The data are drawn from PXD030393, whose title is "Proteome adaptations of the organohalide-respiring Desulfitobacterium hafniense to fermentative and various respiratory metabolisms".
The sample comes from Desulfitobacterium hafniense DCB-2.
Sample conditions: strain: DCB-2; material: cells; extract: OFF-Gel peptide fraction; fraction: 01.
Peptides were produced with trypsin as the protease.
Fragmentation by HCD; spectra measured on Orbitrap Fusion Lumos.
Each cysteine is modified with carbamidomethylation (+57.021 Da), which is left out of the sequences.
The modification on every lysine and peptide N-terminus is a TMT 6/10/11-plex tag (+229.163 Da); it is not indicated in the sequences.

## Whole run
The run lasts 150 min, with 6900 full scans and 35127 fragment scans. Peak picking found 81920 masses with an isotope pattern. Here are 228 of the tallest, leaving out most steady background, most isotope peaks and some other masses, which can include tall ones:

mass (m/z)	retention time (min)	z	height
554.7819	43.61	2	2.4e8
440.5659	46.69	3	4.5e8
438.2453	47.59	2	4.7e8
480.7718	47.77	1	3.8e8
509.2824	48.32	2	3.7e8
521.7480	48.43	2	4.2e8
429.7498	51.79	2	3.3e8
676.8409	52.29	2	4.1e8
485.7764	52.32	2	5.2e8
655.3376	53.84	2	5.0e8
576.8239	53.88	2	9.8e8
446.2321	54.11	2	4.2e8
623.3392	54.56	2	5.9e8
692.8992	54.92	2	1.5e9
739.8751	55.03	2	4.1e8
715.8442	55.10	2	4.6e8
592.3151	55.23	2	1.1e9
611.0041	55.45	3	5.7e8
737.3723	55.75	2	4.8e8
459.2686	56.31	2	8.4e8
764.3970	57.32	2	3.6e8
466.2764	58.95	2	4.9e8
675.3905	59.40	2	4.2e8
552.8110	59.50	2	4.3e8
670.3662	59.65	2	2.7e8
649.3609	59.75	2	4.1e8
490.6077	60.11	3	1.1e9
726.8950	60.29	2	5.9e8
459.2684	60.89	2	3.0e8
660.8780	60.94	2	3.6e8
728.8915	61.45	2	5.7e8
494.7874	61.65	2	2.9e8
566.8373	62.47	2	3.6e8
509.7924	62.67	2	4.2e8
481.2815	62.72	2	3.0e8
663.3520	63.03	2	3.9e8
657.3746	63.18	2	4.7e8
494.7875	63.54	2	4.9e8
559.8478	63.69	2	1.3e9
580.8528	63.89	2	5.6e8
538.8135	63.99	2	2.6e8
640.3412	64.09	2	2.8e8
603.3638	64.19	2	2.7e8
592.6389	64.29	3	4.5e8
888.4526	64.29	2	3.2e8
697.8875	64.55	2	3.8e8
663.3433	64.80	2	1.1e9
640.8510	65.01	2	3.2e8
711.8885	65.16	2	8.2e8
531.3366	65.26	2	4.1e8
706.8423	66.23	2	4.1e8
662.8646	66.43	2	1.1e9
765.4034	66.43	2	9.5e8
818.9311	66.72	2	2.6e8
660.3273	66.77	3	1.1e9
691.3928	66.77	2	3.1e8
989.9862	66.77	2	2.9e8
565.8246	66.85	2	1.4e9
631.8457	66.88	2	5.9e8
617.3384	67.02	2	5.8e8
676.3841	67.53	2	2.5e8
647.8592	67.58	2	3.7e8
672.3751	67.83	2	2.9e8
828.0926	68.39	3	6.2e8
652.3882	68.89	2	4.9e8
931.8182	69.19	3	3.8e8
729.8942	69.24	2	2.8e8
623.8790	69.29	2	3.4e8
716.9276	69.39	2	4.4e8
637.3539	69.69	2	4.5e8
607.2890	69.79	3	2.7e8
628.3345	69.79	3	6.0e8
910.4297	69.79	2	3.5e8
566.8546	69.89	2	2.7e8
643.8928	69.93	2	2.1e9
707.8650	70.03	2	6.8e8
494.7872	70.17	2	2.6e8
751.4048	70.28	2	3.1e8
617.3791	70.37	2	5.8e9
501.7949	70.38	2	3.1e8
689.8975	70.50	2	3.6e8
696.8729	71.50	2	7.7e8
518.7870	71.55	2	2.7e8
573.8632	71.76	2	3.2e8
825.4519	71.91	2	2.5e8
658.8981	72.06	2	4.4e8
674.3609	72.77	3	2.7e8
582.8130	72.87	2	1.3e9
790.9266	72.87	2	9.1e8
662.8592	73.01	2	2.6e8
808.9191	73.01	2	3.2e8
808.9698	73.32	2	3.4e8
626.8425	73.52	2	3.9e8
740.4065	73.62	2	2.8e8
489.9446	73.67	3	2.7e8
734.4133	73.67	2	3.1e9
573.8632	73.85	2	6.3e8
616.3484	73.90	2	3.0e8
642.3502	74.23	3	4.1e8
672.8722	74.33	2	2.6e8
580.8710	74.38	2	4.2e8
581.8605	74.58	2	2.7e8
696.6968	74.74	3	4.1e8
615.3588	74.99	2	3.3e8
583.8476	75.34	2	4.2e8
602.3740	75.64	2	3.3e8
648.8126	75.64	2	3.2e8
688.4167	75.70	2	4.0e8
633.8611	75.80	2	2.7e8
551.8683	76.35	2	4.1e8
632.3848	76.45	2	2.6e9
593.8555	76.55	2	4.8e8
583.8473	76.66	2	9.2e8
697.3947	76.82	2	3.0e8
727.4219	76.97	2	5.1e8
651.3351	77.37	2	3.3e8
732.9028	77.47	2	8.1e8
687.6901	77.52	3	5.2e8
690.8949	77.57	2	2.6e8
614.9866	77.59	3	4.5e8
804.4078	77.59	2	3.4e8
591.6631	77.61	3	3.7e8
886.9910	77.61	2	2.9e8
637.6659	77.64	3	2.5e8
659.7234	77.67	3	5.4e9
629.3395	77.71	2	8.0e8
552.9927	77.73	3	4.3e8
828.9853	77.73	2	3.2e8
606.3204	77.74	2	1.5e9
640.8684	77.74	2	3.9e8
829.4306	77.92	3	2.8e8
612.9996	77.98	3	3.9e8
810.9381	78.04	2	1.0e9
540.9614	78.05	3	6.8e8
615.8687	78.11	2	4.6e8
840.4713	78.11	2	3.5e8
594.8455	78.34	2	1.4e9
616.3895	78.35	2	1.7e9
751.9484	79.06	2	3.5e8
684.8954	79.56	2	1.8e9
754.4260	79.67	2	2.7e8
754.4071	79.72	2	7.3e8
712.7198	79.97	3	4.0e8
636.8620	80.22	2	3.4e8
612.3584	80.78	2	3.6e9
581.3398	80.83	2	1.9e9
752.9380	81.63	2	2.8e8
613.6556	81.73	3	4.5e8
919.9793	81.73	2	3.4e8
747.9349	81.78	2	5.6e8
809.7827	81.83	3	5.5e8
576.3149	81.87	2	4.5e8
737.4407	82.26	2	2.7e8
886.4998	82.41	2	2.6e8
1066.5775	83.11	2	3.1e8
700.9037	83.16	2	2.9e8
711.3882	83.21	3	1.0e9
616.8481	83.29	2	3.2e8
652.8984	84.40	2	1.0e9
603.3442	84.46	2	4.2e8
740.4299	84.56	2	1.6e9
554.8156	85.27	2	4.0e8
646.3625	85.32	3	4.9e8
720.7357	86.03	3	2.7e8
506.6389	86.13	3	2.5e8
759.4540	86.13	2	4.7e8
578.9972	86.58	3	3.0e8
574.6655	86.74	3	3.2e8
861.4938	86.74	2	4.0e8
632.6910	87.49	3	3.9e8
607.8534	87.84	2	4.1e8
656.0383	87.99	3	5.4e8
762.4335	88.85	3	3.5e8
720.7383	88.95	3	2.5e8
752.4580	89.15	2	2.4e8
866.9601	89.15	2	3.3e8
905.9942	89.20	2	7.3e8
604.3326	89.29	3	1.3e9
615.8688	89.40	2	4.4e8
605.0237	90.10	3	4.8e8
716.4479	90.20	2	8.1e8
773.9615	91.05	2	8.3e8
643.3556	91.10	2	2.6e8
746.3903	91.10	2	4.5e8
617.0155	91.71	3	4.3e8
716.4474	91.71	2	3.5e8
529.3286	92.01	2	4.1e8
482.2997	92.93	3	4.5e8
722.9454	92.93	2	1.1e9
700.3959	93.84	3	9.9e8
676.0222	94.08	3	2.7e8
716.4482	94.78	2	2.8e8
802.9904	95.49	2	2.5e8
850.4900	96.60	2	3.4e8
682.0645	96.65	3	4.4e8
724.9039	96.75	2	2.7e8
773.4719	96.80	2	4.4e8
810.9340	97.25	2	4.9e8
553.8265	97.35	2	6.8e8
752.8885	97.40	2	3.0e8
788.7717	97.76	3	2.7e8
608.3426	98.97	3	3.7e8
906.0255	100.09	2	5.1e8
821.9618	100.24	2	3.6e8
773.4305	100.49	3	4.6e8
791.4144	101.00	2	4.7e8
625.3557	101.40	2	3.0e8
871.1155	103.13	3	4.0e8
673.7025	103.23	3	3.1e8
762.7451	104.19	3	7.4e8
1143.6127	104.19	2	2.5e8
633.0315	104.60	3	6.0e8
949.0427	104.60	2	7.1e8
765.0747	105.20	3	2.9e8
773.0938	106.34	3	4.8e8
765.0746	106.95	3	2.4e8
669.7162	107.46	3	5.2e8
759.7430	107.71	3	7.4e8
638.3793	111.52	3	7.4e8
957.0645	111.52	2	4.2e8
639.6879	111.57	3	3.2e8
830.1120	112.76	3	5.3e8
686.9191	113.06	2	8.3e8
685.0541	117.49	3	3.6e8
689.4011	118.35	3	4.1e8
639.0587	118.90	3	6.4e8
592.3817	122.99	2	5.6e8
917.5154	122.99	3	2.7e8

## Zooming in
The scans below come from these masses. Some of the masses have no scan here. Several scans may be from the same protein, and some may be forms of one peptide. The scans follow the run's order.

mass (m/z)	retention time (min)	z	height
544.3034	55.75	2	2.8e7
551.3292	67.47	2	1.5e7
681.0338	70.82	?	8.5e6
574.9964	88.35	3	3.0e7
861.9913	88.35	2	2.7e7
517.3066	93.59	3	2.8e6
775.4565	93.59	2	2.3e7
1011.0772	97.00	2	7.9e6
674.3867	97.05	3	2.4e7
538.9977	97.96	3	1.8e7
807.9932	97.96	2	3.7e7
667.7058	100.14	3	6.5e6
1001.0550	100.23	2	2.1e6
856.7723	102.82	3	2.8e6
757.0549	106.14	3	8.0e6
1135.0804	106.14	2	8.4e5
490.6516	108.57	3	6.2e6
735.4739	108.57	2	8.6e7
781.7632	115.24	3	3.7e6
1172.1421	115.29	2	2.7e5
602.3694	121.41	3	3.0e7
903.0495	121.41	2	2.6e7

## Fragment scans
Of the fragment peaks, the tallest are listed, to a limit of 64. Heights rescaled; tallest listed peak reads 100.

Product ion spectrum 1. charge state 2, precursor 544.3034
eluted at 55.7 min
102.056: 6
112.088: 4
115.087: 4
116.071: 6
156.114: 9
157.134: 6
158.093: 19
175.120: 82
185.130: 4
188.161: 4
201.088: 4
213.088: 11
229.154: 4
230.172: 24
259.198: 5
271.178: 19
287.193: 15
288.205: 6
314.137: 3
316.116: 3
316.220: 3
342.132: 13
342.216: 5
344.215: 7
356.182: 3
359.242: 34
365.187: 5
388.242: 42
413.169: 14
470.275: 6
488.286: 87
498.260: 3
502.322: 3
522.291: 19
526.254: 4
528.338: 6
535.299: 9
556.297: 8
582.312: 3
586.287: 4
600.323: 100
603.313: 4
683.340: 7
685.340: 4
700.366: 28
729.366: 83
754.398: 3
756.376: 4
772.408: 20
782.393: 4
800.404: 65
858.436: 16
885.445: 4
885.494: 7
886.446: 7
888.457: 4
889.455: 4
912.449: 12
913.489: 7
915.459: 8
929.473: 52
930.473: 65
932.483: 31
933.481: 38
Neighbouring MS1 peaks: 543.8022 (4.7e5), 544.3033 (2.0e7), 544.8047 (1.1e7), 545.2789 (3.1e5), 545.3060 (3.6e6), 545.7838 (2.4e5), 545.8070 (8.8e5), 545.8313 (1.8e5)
Top hit: GTPDEALR
Reliability: almost certain
Lower-ranked matches: n/a
Peak labels: imm E (102.056); imm R-NH3 (112.088); AL-CO internal (157.134); y1-NH3 (158.093); y1 (175.120); AL internal (185.130); EA internal (201.088); PD internal (213.088); cleaved tag (230.172); a1 (259.198); y2-NH3 (271.178); b1 (287.193); y2 (288.205); TPD internal (314.137); DEA internal (316.116); PDE internal (342.132); y3-NH3 (342.216); y3 (359.242); b2 (388.242); PDEA internal (413.169); y4-H2O (470.275); y4 (488.286); PDEAL internal (526.254); precursor-H2O^2 (535.299); b4-H2O (582.312); y5-NH3 (586.287); b4 (600.323); y5 (603.313); y6-NH3 (683.340); y6 (700.366); b5 (729.366); a6 (772.408); b6-H2O (782.393); b6 (800.404); a7 (885.494); b7 (913.489)

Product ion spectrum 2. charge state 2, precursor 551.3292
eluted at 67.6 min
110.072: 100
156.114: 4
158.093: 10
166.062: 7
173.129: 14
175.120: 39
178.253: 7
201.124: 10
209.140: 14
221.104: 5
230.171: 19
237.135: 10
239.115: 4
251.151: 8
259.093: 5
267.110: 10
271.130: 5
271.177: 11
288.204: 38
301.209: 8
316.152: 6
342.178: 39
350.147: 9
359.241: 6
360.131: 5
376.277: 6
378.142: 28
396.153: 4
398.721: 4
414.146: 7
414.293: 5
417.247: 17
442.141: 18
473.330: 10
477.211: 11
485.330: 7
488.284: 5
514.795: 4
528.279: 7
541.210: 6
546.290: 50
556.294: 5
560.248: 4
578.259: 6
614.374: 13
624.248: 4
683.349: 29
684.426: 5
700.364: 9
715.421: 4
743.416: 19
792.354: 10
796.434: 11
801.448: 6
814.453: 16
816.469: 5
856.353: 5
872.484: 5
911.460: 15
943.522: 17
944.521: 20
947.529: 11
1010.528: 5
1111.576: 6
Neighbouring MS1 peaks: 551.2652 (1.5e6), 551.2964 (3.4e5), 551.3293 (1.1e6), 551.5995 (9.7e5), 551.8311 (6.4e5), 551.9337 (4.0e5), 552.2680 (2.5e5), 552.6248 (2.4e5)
Top hit: AIAEEAIR
Reliability: almost certain
Lower-ranked matches: n/a
Peak labels: y1-NH3 (158.093); y1 (175.120); cleaved tag (230.171); y2-NH3 (271.177); y2 (288.204); b1 (301.209); y3 (359.241); b2 (414.293); b3 (485.330); y4 (488.284); b4 (614.374); a5 (715.421); b5 (743.416); y7 (801.448); b6 (814.453)

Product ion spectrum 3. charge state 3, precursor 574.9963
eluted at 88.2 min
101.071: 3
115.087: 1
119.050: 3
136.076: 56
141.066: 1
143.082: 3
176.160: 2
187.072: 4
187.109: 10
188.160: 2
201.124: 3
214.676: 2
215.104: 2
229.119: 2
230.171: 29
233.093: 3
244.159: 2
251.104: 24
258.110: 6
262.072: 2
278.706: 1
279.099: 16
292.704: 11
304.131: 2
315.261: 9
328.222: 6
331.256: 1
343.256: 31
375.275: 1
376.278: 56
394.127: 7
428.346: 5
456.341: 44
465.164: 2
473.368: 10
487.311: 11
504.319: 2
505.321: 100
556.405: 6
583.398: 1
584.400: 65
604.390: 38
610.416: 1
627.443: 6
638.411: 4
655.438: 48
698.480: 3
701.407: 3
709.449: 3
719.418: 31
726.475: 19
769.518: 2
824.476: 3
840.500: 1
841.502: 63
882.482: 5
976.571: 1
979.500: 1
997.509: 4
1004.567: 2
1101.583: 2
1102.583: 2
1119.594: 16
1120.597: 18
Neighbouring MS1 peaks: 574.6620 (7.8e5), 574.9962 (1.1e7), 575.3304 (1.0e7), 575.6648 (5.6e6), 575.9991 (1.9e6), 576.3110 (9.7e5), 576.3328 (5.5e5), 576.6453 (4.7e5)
Top hit: LIQAADYDVEK
Reliability: almost certain
Lower-ranked matches: n/a
Peak labels: imm Q (101.071); AA-CO internal (115.087); imm Y (136.076); AA internal (143.082); AD internal (187.072); DV-CO internal (187.109); VE-CO internal (201.124); DV internal (215.104); VE internal (229.119); cleaved tag (230.171); y2-H2O^2 (244.159); DY-CO internal (251.104); AAD internal (258.110); DY internal (279.099); a1 (315.261); b1 (343.256); y1 (376.278); DYD internal (394.127); a2 (428.346); b2 (456.341); ADYD internal (465.164); y2-H2O (487.311); y2 (505.321); a3 (556.405); b3 (584.400); y3 (604.390); a4 (627.443); b4-NH3 (638.411); b4 (655.438); a5 (698.480); y4-H2O (701.407); b5-NH3 (709.449); y4 (719.418); b5 (726.475); b6-NH3 (824.476); b6 (841.502); y5 (882.482); a7 (976.571); y6-H2O (979.500); y6 (997.509); b7 (1004.567); b8-H2O (1101.583); b8-H2O isotope (1102.583); b8 (1119.594); b8 isotope (1120.597)

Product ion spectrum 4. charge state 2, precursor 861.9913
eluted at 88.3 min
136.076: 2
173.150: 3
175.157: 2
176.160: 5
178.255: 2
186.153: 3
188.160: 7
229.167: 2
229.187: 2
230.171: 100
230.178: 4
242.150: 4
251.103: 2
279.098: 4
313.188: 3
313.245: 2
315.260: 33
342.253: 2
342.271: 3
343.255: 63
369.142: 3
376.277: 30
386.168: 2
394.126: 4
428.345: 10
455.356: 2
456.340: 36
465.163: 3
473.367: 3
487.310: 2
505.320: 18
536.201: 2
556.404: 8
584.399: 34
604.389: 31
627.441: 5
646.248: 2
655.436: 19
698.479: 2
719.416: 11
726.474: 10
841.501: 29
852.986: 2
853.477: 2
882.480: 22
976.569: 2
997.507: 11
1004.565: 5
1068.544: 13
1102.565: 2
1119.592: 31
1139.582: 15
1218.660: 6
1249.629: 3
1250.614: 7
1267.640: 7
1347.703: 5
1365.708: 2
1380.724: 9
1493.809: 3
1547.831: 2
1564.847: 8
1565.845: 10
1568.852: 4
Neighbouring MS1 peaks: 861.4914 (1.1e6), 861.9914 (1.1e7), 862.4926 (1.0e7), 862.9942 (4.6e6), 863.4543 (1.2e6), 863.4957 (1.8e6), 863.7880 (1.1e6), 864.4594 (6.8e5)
Same neutral mass as scan 3, at another charge and at about the same time. Shared peaks include scan 3's b7, b8, y1, y2, y3, y4, y5 and y6.
Top hit: LIQAADYDVEK
Reliability: almost certain
Lower-ranked matches: n/a
Peak labels: imm Y (136.076); cleaved tag (230.171); IQ internal (242.150); DY-CO internal (251.103); DY internal (279.098); IQA internal (313.188); a1 (315.260); b1 (343.255); y1 (376.277); QAAD internal (386.168); DYD internal (394.126); a2 (428.345); b2 (456.340); ADYD internal (465.163); y2-H2O (487.310); y2 (505.320); a3 (556.404); b3 (584.399); y3 (604.389); a4 (627.441); b4 (655.436); a5 (698.479); y4 (719.416); b5 (726.474); b6 (841.501); precursor-H2O^2 (852.986); precursor-NH3^2 (853.477); y5 (882.480); a7 (976.569); y6 (997.507); b7 (1004.565); y7 (1068.544); b8-NH3 (1102.565); b8 (1119.592); y8 (1139.582); b9 (1218.660); y9-H2O (1249.629); y9-NH3 (1250.614); y9 (1267.640); b10 (1347.703); y10 (1380.724)

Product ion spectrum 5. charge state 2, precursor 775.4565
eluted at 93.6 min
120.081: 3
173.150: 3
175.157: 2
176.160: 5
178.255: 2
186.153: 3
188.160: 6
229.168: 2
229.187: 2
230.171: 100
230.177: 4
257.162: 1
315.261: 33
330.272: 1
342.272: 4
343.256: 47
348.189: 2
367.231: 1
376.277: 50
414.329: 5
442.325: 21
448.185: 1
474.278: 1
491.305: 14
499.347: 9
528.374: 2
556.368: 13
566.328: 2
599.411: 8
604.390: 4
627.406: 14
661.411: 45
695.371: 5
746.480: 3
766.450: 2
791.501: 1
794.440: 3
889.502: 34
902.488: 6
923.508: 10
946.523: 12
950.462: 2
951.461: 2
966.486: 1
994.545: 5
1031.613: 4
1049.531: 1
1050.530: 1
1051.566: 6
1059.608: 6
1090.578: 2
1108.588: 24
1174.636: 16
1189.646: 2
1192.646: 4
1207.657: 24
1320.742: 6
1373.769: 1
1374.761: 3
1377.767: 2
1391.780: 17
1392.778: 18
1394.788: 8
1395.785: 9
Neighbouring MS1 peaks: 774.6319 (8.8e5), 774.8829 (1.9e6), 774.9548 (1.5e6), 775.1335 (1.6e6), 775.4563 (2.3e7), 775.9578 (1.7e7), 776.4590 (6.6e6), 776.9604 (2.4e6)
Top hit: IVGGAFDGIDK
Reliability: almost certain
Lower-ranked matches: n/a
Peak labels: imm F (120.081); cleaved tag (230.171); a1 (315.261); b1 (343.256); y1 (376.277); a2 (414.329); b2 (442.325); y2-NH3 (474.278); y2 (491.305); b3 (499.347); a4 (528.374); b4 (556.368); a5 (599.411); y3 (604.390); b5 (627.406); y4 (661.411); precursor-H2O^2 (766.450); b7 (889.502); y6 (923.508); b8 (946.523); y7 (994.545); a9 (1031.613); y8 (1051.566); b9 (1059.608); y9-H2O (1090.578); y9 (1108.588); b10 (1174.636); y10-H2O (1189.646); y10 (1207.657)

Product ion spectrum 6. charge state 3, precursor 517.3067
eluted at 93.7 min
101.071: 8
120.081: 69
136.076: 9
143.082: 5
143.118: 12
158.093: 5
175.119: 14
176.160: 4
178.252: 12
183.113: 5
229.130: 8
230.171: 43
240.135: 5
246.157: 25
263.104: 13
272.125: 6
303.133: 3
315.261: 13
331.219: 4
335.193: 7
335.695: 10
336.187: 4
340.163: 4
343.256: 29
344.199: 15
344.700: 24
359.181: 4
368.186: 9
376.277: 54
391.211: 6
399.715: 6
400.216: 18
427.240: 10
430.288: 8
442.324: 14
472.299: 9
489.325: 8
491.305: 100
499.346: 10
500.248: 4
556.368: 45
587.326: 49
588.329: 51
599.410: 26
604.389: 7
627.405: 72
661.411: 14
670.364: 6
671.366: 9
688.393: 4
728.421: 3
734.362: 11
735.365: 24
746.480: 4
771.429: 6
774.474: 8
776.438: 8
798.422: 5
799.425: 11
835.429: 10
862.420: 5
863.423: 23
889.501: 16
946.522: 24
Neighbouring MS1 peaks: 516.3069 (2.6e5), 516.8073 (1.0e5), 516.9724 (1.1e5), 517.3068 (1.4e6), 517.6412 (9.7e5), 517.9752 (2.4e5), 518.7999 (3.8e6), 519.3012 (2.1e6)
The same neutral mass as scan 5, at another charge and at about the same time. The peaks in common include scan 5's b4, b5, b7, b8, y1, y2, y3 and y4.
Top hit: IVGGAFDGIDK
Reliability: almost certain
Lower-ranked matches: n/a
Peak labels: imm F (120.081); cleaved tag (230.171); y2^2 (246.157); FD internal (263.104); a1 (315.261); b1 (343.256); y1 (376.277); b2 (442.324); y2 (491.305); b3 (499.346); b4 (556.368); a5 (599.410); y3 (604.389); b5 (627.405); y4 (661.411); a6 (746.480); b6 (774.474); y5 (776.438); b7 (889.501); b8 (946.522)

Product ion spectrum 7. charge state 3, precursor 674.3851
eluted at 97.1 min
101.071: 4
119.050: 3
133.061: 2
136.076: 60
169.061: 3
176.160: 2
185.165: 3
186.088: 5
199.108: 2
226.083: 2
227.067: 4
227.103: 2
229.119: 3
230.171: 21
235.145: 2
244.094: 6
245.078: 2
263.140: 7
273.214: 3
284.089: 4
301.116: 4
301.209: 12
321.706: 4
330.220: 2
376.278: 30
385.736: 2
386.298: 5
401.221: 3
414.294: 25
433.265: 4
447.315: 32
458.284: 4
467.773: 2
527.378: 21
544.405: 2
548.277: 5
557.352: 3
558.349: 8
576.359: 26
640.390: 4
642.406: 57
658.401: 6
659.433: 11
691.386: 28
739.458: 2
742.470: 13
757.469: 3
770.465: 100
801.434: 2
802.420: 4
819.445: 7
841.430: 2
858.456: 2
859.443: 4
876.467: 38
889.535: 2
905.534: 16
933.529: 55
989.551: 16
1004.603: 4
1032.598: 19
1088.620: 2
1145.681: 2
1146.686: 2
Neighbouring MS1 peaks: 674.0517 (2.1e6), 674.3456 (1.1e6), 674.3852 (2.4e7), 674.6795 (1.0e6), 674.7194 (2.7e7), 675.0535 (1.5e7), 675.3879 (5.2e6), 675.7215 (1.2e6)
Top hit: AILDQYVIGQDEAK
Reliability: almost certain
Lower-ranked matches: n/a
Peak labels: imm Q (101.071); imm Y (136.076); GQ internal (186.088); DE-H2O internal (227.067); LD internal (229.119); cleaved tag (230.171); YV-CO internal (235.145); DQ internal (244.094); DE internal (245.078); YV internal (263.140); a1 (273.214); GQD internal (301.116); b1 (301.209); y1 (376.278); a2 (386.298); y5-H2O^2 (401.221); b2 (414.294); y2 (447.315); b3 (527.378); y3-H2O (558.349); y3 (576.359); b4 (642.406); y4 (691.386); a5 (742.470); b5 (770.465); y5-H2O (801.434); y5-NH3 (802.420); y5 (819.445); y6-H2O (858.456); y6-NH3 (859.443); y6 (876.467); a6 (905.534); b6 (933.529); y7 (989.551); a7 (1004.603); b7 (1032.598); y8 (1088.620); b8 (1145.681); b8 isotope (1146.686)

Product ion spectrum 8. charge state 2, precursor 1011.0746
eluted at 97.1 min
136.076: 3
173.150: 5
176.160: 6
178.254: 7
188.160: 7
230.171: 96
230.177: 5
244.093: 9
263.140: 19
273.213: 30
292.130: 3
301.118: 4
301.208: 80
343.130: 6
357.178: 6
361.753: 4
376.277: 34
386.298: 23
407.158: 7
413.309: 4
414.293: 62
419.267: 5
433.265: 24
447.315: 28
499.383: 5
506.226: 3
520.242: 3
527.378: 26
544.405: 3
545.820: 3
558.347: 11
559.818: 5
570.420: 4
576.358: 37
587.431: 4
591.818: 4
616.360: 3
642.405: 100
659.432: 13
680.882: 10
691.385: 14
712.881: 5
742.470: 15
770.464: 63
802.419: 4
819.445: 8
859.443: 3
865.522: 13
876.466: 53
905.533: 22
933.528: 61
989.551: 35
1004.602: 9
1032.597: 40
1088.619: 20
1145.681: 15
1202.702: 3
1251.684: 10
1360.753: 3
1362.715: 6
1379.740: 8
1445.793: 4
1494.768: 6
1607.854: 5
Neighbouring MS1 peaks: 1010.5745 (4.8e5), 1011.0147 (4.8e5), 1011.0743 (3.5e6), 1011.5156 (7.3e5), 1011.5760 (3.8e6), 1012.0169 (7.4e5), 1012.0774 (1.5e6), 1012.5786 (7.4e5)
Same neutral mass as scan 7, in a different charge state and at about the same time. The peaks in common include scan 7's y1, y2, y3, y4, y5, y6, y7 and y8.
Top hit: AILDQYVIGQDEAK
Reliability: almost certain
Lower-ranked matches: n/a
Peak labels: imm Y (136.076); cleaved tag (230.171); DQ internal (244.093); YV internal (263.140); a1 (273.213); QY internal (292.130); GQD internal (301.118); b1 (301.208); LDQ internal (357.178); y1 (376.277); a2 (386.298); DQY internal (407.158); b2 (414.293); y2 (447.315); a3 (499.383); DQYV internal (506.226); LDQY internal (520.242); b3 (527.378); y3-H2O (558.347); y3 (576.358); b4 (642.405); y4 (691.385); a5 (742.470); b5 (770.464); y5-NH3 (802.419); y5 (819.445); y6-NH3 (859.443); y6 (876.466); a6 (905.533); b6 (933.528); y7 (989.551); a7 (1004.602); b7 (1032.597); y8 (1088.619); b8 (1145.681); b9 (1202.702); y9 (1251.684); y10-NH3 (1362.715); y10 (1379.740); b11 (1445.793); y11 (1494.768); y12 (1607.854)

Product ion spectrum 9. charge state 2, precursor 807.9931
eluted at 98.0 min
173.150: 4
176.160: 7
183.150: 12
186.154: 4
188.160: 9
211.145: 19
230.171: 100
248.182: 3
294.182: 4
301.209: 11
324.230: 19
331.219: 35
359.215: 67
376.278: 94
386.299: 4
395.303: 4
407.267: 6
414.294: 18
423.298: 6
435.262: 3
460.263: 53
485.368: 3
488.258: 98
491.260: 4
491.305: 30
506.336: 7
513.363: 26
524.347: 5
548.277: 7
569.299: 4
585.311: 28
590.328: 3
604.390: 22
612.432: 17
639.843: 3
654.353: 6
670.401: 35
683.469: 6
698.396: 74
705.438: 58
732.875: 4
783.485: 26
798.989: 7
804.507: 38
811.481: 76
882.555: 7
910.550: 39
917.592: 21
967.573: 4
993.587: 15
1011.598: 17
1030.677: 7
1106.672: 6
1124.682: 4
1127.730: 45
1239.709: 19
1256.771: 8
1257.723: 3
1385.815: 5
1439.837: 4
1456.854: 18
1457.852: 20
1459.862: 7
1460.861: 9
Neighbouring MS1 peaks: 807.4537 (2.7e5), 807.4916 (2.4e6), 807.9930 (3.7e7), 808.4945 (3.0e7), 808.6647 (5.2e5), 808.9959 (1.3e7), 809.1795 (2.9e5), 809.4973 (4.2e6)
Top hit: EEPLLVTIDK
Reliability: almost certain
Lower-ranked matches: n/a
Peak labels: PL-CO internal (183.150); PL internal (211.145); cleaved tag (230.171); PLL internal (324.230); a1 (331.219); b1 (359.215); y1 (376.278); PLLV internal (423.298); a2 (460.263); b2 (488.258); y2 (491.305); PLLVT internal (524.347); b3 (585.311); y3 (604.390); a4 (670.401); b4 (698.396); y4 (705.438); a5 (783.485); precursor-H2O^2 (798.989); y5 (804.507); b5 (811.481); a6 (882.555); b6 (910.550); y6 (917.592); b7-H2O (993.587); b7 (1011.598); y7 (1030.677); b8-H2O (1106.672); b8 (1124.682); y8 (1127.730); b9 (1239.709); y9 (1256.771)

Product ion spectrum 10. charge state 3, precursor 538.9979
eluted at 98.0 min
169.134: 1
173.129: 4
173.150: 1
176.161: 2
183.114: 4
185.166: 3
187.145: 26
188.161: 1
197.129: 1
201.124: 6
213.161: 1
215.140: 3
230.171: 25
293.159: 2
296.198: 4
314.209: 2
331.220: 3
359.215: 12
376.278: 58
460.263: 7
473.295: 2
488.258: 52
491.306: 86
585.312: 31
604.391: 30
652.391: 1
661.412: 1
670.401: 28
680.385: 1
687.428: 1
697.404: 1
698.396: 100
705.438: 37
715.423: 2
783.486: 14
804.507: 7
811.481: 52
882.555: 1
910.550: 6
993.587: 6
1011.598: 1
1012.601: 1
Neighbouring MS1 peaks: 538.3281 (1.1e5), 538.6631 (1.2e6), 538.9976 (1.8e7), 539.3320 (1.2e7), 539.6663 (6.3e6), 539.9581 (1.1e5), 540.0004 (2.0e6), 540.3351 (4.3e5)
The same neutral mass as scan 9, at another charge and at about the same time. Shared peaks include that scan's b5, b6, b7, y1, y2, y3, y4 and y5.
Top hit: EEPLLVTIDK
Reliability: almost certain
Lower-ranked matches: n/a
Peak labels: VT-CO internal (173.129); VT-H2O internal (183.114); LV-CO internal (185.166); TI-CO internal (187.145); TI-H2O internal (197.129); VT internal (201.124); LV internal (213.161); TI internal (215.140); cleaved tag (230.171); LVT-H2O internal (296.198); LVT internal (314.209); a1 (331.220); b1 (359.215); y1 (376.278); a2 (460.263); y2-H2O (473.295); b2 (488.258); y2 (491.306); b3 (585.312); y3 (604.391); a4 (670.401); b4-H2O (680.385); y4-H2O (687.428); b4 (698.396); y4 (705.438); a5 (783.486); y5 (804.507); b5 (811.481); a6 (882.555); b6 (910.550); b7-H2O (993.587); b7 (1011.598); b7 isotope (1012.601)

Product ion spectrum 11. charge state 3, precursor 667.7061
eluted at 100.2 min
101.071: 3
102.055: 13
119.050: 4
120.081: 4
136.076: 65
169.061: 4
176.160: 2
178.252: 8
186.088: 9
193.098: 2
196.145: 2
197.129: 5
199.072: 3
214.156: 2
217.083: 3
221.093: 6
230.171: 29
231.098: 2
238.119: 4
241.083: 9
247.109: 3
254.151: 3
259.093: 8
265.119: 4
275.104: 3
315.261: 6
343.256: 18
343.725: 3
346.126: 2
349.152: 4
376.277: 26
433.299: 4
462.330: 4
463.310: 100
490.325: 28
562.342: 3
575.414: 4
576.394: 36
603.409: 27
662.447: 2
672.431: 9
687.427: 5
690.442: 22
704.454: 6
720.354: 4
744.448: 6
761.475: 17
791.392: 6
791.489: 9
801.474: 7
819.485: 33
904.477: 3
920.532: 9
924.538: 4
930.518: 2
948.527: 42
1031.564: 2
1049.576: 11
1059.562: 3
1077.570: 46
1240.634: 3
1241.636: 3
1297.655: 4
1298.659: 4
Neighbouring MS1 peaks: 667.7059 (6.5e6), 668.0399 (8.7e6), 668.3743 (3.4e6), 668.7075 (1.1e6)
Top hit: LFLSEEEYGQISK
Reliability: almost certain
Lower-ranked matches: n/a
Peak labels: imm Q (101.071); imm E (102.055); imm F (120.081); imm Y (136.076); GQ internal (186.088); YG-CO internal (193.098); SE-H2O internal (199.072); SE internal (217.083); YG internal (221.093); cleaved tag (230.171); EE-CO internal (231.098); EE-H2O internal (241.083); EE internal (259.093); a1 (315.261); b1 (343.256); y4-H2O^2 (343.725); SEE internal (346.126); YGQ internal (349.152); y1 (376.277); a2 (462.330); y2 (463.310); b2 (490.325); a3 (575.414); y3 (576.394); b3 (603.409); a4 (662.447); b4-H2O (672.431); y4-NH3 (687.427); b4 (690.442); y4 (704.454); y5-NH3 (744.448); y5 (761.475); a5 (791.489); b5-H2O (801.474); b5 (819.485); a6 (920.532); y6 (924.538); b6-H2O (930.518); b6 (948.527); a7 (1049.576); b7-H2O (1059.562); b7 (1077.570); b8 (1240.634); b8 isotope (1241.636); b9 (1297.655); b9 isotope (1298.659)

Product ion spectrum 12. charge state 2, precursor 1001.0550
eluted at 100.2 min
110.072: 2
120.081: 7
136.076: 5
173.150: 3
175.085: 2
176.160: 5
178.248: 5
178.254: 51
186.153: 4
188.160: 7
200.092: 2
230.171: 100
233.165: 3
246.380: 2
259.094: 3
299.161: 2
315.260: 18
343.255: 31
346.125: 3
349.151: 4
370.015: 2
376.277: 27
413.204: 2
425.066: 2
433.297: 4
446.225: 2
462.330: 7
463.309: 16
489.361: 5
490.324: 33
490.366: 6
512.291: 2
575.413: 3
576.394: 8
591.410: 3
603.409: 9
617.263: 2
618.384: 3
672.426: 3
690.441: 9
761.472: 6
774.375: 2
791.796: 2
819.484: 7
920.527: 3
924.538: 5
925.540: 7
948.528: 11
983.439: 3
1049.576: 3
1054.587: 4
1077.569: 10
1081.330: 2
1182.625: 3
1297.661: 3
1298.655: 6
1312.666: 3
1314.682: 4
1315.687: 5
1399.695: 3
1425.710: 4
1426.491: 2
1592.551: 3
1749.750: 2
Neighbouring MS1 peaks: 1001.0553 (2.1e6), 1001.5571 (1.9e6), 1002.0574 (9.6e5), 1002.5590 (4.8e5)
Same neutral mass as scan 11, in a different charge state and at about the same time. Recurring here: that scan's b6, b7, b9, y1, y2, y3, y5 and y6.
Top hit: LFLSEEEYGQISK
Reliability: almost certain
Lower-ranked matches: n/a
Peak labels: imm F (120.081); imm Y (136.076); cleaved tag (230.171); EE internal (259.094); a1 (315.260); b1 (343.255); SEE internal (346.125); YGQ internal (349.151); y1 (376.277); a2 (462.330); y2 (463.309); b2 (490.324); a3 (575.413); y3 (576.394); b3 (603.409); b4-H2O (672.426); b4 (690.441); y5 (761.472); b5 (819.484); a6 (920.527); y6 (924.538); b6 (948.528); a7 (1049.576); b7 (1077.569); y8 (1182.625); b9 (1297.661); b10 (1425.710)

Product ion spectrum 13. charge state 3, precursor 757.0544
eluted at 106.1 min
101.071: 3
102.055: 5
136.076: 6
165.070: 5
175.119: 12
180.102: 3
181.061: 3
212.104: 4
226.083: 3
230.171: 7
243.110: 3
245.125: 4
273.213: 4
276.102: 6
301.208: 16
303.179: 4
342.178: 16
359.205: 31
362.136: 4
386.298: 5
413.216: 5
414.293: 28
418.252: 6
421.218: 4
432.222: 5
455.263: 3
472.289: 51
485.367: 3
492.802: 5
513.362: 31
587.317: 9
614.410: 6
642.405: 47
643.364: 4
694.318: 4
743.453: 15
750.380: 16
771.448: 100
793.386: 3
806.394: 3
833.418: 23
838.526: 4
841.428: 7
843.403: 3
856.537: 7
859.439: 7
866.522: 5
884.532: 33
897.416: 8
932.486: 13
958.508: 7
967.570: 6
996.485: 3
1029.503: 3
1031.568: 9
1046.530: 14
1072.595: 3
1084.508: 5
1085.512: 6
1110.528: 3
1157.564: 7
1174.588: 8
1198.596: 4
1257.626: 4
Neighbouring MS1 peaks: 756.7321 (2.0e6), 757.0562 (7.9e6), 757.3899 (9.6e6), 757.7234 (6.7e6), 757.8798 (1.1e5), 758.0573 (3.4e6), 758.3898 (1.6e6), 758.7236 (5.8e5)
Top hit: AIVEEIM[Oxidation]QNVM[Oxidation]YDLPSR
Reliability: almost certain
Lower-ranked matches: n/a
Peak labels: imm Q (101.071); imm E (102.055); imm Y (136.076); y1 (175.119); cleaved tag (230.171); QN internal (243.110); y2-NH3 (245.125); a1 (273.213); M[Oxidation]Q internal (276.102); b1 (301.208); y3-NH3 (342.178); y3 (359.205); a2 (386.298); b2 (414.293); y4-NH3 (455.263); y4 (472.289); a3 (485.367); b3 (513.362); y5 (587.317); a4 (614.410); b4 (642.405); a5 (743.453); y6 (750.380); b5 (771.448); y7-CH4SO (833.418); a6 (856.537); b6-H2O (866.522); b6 (884.532); y7 (897.416); y8-CH4SO (932.486); b7-CH4SO (967.570); y8 (996.485); b7 (1031.568); y9-CH4SO (1046.530); y9 (1110.528); y10-CH4SO (1174.588)
Likely co-fragmented peptide: TSPQESVILYQVFDEQR, 3+, precursor 756.73. Ions: y2 (303.179); b2 (418.252); y3 (432.222); b4 (643.364); y5 (694.318); y6 (793.386); b6 (859.439); b7 (958.508); y8 (1084.508)

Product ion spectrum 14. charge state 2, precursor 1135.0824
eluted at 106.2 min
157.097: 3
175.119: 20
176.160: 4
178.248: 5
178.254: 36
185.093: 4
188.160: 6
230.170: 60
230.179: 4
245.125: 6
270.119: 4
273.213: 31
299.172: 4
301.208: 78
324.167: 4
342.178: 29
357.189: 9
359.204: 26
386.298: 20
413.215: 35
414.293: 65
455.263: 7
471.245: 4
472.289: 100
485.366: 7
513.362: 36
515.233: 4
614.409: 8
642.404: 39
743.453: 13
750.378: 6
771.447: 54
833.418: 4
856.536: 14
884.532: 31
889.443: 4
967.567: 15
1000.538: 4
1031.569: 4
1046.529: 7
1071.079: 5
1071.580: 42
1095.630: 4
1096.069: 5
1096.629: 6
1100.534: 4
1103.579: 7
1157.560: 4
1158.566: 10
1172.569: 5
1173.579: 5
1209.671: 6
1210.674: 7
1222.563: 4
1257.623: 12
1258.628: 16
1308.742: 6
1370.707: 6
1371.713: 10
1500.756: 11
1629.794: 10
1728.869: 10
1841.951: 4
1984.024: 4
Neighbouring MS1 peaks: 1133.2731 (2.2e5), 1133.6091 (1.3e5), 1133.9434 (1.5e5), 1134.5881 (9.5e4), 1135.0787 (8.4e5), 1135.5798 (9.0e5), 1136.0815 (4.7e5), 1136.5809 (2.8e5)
The same neutral mass as scan 13, at another charge and at about the same time. Shared peaks include that scan's b4, b5, b6, b7, y1, y3, y4 and y6.
Top hit: AIVEEIM[Oxidation]QNVM[Oxidation]YDLPSR
Reliability: almost certain
Lower-ranked matches: n/a
Peak labels: PS-CO internal (157.097); y1 (175.119); PS internal (185.093); cleaved tag (230.170); y2-NH3 (245.125); a1 (273.213); b1 (301.208); y3-NH3 (342.178); y3 (359.204); a2 (386.298); b2 (414.293); y4-NH3 (455.263); IVEE internal (471.245); y4 (472.289); a3 (485.366); b3 (513.362); a4 (614.409); b4 (642.404); a5 (743.453); y6 (750.378); b5 (771.447); y7-CH4SO (833.418); a6 (856.536); b6 (884.532); b7-CH4SO (967.567); b7 (1031.569); y9-CH4SO (1046.529); b8-CH4SO (1095.630); b9-CH4SO (1209.671); b9-CH4SO isotope (1210.674); b10-CH4SO (1308.742)

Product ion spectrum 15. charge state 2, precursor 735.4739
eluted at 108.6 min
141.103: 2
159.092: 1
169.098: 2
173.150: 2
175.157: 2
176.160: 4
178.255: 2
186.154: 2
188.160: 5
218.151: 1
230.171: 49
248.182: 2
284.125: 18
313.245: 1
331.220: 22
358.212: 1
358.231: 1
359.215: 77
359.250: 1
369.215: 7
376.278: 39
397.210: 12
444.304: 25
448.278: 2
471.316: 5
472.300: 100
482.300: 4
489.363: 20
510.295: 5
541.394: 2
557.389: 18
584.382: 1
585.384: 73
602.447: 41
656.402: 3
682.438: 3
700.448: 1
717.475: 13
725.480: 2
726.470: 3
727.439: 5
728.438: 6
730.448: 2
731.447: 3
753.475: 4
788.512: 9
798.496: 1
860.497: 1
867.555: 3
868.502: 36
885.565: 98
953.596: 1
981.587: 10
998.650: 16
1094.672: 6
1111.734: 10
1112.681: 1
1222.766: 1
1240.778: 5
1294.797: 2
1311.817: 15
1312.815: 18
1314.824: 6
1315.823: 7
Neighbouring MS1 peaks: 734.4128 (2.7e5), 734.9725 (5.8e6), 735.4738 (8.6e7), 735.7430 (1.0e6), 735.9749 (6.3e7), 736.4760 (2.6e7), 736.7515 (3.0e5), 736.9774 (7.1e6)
Top hit: ELLPADLLK
Reliability: almost certain
Lower-ranked matches: n/a
Peak labels: PA-CO internal (141.103); PA internal (169.098); cleaved tag (230.171); PAD internal (284.125); a1 (331.220); b1 (359.215); y1-NH3 (359.250); y1 (376.278); LPAD internal (397.210); a2 (444.304); b2 (472.300); y2 (489.363); PADLL internal (510.295); a3 (557.389); b3 (585.384); y3 (602.447); b4 (682.438); y4-NH3 (700.448); y4 (717.475); a5 (725.480); precursor-H2O^2 (726.470); b5 (753.475); y5 (788.512); y6-H2O (867.555); b6 (868.502); y6 (885.565); a7 (953.596); b7 (981.587); y7 (998.650); b8 (1094.672); y8 (1111.734)

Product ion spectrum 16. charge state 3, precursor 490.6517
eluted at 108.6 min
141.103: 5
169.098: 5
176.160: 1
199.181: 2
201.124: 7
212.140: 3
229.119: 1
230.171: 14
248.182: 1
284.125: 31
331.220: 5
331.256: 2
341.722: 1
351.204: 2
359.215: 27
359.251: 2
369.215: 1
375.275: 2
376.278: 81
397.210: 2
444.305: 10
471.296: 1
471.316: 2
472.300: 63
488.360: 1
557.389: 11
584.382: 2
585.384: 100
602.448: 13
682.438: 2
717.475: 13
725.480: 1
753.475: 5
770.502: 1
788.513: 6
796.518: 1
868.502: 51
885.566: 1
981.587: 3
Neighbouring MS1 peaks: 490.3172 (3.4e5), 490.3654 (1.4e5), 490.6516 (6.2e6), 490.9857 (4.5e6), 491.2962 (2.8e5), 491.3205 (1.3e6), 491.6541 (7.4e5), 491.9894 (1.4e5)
The same neutral mass as scan 15, at another charge and at about the same time. Recurring here: that scan's b5, b6, b7, y1, y3, y4, y5 and y6.
Top hit: ELLPADLLK
Reliability: almost certain
Lower-ranked matches: n/a
Peak labels: PA-CO internal (141.103); PA internal (169.098); DL-CO internal (201.124); DL internal (229.119); cleaved tag (230.171); PAD internal (284.125); a1 (331.220); b1 (359.215); y1-NH3 (359.251); y1 (376.278); LPAD internal (397.210); a2 (444.305); b2 (472.300); a3 (557.389); b3 (585.384); y3 (602.448); b4 (682.438); y4 (717.475); a5 (725.480); b5 (753.475); y5-H2O (770.502); y5 (788.513); b6 (868.502); y6 (885.566); b7 (981.587)

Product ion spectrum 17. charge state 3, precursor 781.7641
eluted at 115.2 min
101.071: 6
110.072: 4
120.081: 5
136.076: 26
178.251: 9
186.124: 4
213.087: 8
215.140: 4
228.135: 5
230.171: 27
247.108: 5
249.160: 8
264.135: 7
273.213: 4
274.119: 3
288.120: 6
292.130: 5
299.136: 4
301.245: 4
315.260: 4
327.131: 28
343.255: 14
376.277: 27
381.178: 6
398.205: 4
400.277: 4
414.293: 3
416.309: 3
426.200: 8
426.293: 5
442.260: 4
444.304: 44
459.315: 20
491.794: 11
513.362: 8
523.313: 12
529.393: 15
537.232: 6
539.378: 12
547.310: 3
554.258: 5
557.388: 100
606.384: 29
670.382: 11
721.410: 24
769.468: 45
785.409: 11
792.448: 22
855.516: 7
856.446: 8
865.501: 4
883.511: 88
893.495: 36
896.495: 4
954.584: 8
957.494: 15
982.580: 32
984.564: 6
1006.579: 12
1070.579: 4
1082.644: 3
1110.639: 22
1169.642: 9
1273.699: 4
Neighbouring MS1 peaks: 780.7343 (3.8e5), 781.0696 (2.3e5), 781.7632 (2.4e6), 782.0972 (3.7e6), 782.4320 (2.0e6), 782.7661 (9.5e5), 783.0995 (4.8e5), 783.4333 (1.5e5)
Top hit: LTIPDNVQYITADFM[Oxidation]K
Reliability: almost certain
Lower-ranked matches: n/a
Peak labels: imm Q (101.071); imm F (120.081); imm Y (136.076); PD internal (213.087); TI internal (215.140); VQ internal (228.135); cleaved tag (230.171); QY-CO internal (264.135); TAD internal (288.120); QY internal (292.130); a1 (315.260); PDN internal (327.131); b1 (343.255); y1 (376.277); a2 (416.309); PDNV internal (426.200); b2-H2O (426.293); b2 (444.304); y2-CH4SO (459.315); y2 (523.313); a3 (529.393); b3-H2O (539.378); PDNVQ internal (554.258); b3 (557.388); y3-CH4SO (606.384); y3 (670.382); y4-CH4SO (721.410); b5 (769.468); y4 (785.409); y5-CH4SO (792.448); a6 (855.516); y5 (856.446); b6-H2O (865.501); b6 (883.511); y6-CH4SO (893.495); a7 (954.584); y6 (957.494); b7 (982.580); y7-CH4SO (1006.579); y7 (1070.579); a8 (1082.644); b8 (1110.639); y8-CH4SO (1169.642); b9 (1273.699)

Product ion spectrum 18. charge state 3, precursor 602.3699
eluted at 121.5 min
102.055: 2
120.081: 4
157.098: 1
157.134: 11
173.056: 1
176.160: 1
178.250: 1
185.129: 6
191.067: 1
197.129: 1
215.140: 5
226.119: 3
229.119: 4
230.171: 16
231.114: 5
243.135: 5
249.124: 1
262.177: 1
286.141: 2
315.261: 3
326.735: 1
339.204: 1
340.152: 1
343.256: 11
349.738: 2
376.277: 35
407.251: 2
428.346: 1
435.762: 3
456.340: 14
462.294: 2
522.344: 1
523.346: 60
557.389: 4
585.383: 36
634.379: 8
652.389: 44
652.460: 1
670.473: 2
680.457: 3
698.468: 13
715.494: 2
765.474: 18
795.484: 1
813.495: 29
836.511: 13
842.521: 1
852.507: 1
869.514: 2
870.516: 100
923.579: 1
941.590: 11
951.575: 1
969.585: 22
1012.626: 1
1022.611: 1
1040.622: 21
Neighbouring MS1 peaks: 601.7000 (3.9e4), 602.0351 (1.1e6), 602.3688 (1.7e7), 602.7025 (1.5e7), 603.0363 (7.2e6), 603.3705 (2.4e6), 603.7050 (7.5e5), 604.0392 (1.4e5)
Top hit: LLELDGVALEFK
Reliability: almost certain
Lower-ranked matches: n/a
Peak labels: imm E (102.055); imm F (120.081); GV internal (157.098); AL-CO internal (157.134); DG internal (173.056); AL internal (185.129); LE-CO internal (215.140); LD internal (229.119); cleaved tag (230.171); LE internal (243.135); y2^2 (262.177); LDG internal (286.141); a1 (315.261); b1 (343.256); y1 (376.277); a2 (428.346); b2 (456.340); y2 (523.346); a3 (557.389); b3 (585.383); y3-H2O (634.379); y3 (652.389); a4 (670.473); b4-H2O (680.457); b4 (698.468); y4 (765.474); b5-H2O (795.484); b5 (813.495); y5 (836.511); a6 (842.521); b6-H2O (852.507); b6 (870.516); a7 (941.590); b7-H2O (951.575); b7 (969.585); a8 (1012.626); b8-H2O (1022.611); b8 (1040.622)

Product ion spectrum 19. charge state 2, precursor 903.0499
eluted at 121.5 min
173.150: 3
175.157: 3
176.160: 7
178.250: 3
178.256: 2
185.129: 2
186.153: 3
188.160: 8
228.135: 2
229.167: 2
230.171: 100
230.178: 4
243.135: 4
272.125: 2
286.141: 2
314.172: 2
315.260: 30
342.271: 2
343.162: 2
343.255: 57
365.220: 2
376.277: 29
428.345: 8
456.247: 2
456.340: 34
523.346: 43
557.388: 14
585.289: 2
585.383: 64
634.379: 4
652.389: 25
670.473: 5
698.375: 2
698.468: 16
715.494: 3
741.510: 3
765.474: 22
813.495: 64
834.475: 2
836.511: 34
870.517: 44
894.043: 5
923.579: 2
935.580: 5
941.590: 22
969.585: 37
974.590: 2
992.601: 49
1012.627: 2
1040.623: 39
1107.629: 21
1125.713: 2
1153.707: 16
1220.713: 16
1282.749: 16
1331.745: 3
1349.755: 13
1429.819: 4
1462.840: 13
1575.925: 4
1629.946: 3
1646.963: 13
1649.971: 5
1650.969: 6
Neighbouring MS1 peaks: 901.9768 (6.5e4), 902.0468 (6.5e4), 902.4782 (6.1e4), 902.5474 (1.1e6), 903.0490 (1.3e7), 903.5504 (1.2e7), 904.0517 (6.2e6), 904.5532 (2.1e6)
The same neutral mass as scan 18, at another charge and at about the same time. Recurring here: scan 18's b6, b7, b8, y1, y2, y3, y4 and y5.
Top hit: LLELDGVALEFK
Reliability: almost certain
Lower-ranked matches: n/a
Peak labels: AL internal (185.129); GVA internal (228.135); cleaved tag (230.171); LE internal (243.135); DGV internal (272.125); LDG internal (286.141); ALE internal (314.172); a1 (315.260); DGVA internal (343.162); b1 (343.255); y1 (376.277); a2 (428.345); b2 (456.340); y2 (523.346); a3 (557.388); b3 (585.383); y3-H2O (634.379); y3 (652.389); a4 (670.473); b4 (698.468); y4 (765.474); b5 (813.495); y5 (836.511); b6 (870.517); precursor-H2O^2 (894.043); y6 (935.580); a7 (941.590); b7 (969.585); y7-H2O (974.590); y7 (992.601); a8 (1012.627); b8 (1040.623); y8 (1107.629); a9 (1125.713); b9 (1153.707); y9 (1220.713); b10 (1282.749); y10-H2O (1331.745); y10 (1349.755); b11 (1429.819); y11 (1462.840)

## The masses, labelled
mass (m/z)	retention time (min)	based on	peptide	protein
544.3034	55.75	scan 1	GTPDEALR	S-adenosyl-L-methionine-dependent methyltransferase (B8FZW7)
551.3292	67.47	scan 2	AIAEEAIR	clpX
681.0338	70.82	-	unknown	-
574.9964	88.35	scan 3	LIQAADYDVEK	clpX
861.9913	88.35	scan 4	LIQAADYDVEK	clpX
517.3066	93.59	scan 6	IVGGAFDGIDK	clpX
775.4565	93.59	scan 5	IVGGAFDGIDK	clpX
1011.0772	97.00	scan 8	AILDQYVIGQDEAK	clpX
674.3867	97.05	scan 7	AILDQYVIGQDEAK	clpX
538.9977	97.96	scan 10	EEPLLVTIDK	clpX
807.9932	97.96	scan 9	EEPLLVTIDK	clpX
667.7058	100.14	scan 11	LFLSEEEYGQISK	S-adenosyl-L-methionine-dependent methyltransferase (B8FZW7)
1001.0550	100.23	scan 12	LFLSEEEYGQISK	S-adenosyl-L-methionine-dependent methyltransferase (B8FZW7)
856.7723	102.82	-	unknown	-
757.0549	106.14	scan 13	AIVEEIM[Oxidation]QNVM[Oxidation]YDLPSR	clpX
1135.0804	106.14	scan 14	AIVEEIM[Oxidation]QNVM[Oxidation]YDLPSR	clpX
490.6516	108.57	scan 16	ELLPADLLK	clpX
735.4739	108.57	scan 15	ELLPADLLK	clpX
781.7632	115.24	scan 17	LTIPDNVQYITADFM[Oxidation]K	S-adenosyl-L-methionine-dependent methyltransferase (B8FZW7)
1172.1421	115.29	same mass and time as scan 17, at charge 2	LTIPDNVQYITADFM[Oxidation]K	S-adenosyl-L-methionine-dependent methyltransferase (B8FZW7)
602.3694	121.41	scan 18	LLELDGVALEFK	clpX
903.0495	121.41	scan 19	LLELDGVALEFK	clpX

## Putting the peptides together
- Scans 1, 11, 12 and 17: 3 peptides of S-adenosyl-L-methionine-dependent methyltransferase (Dhaf_1131, B8FZW7). These scans cover residues 34-46, 61-68 and 145-160 of its 304 residues.
- Scans 2, 3, 4, 5, 6, 7, 8, 9, 10, 13, 14, 15, 16, 18 and 19: 8 peptides of ATP-dependent Clp protease ATP-binding subunit ClpX (clpX, B8FVI0). These scans cover residues 69-82, 162-172, 243-253, 284-292, 335-346, 352-359, 369-385 and 402-411 of its 421 residues.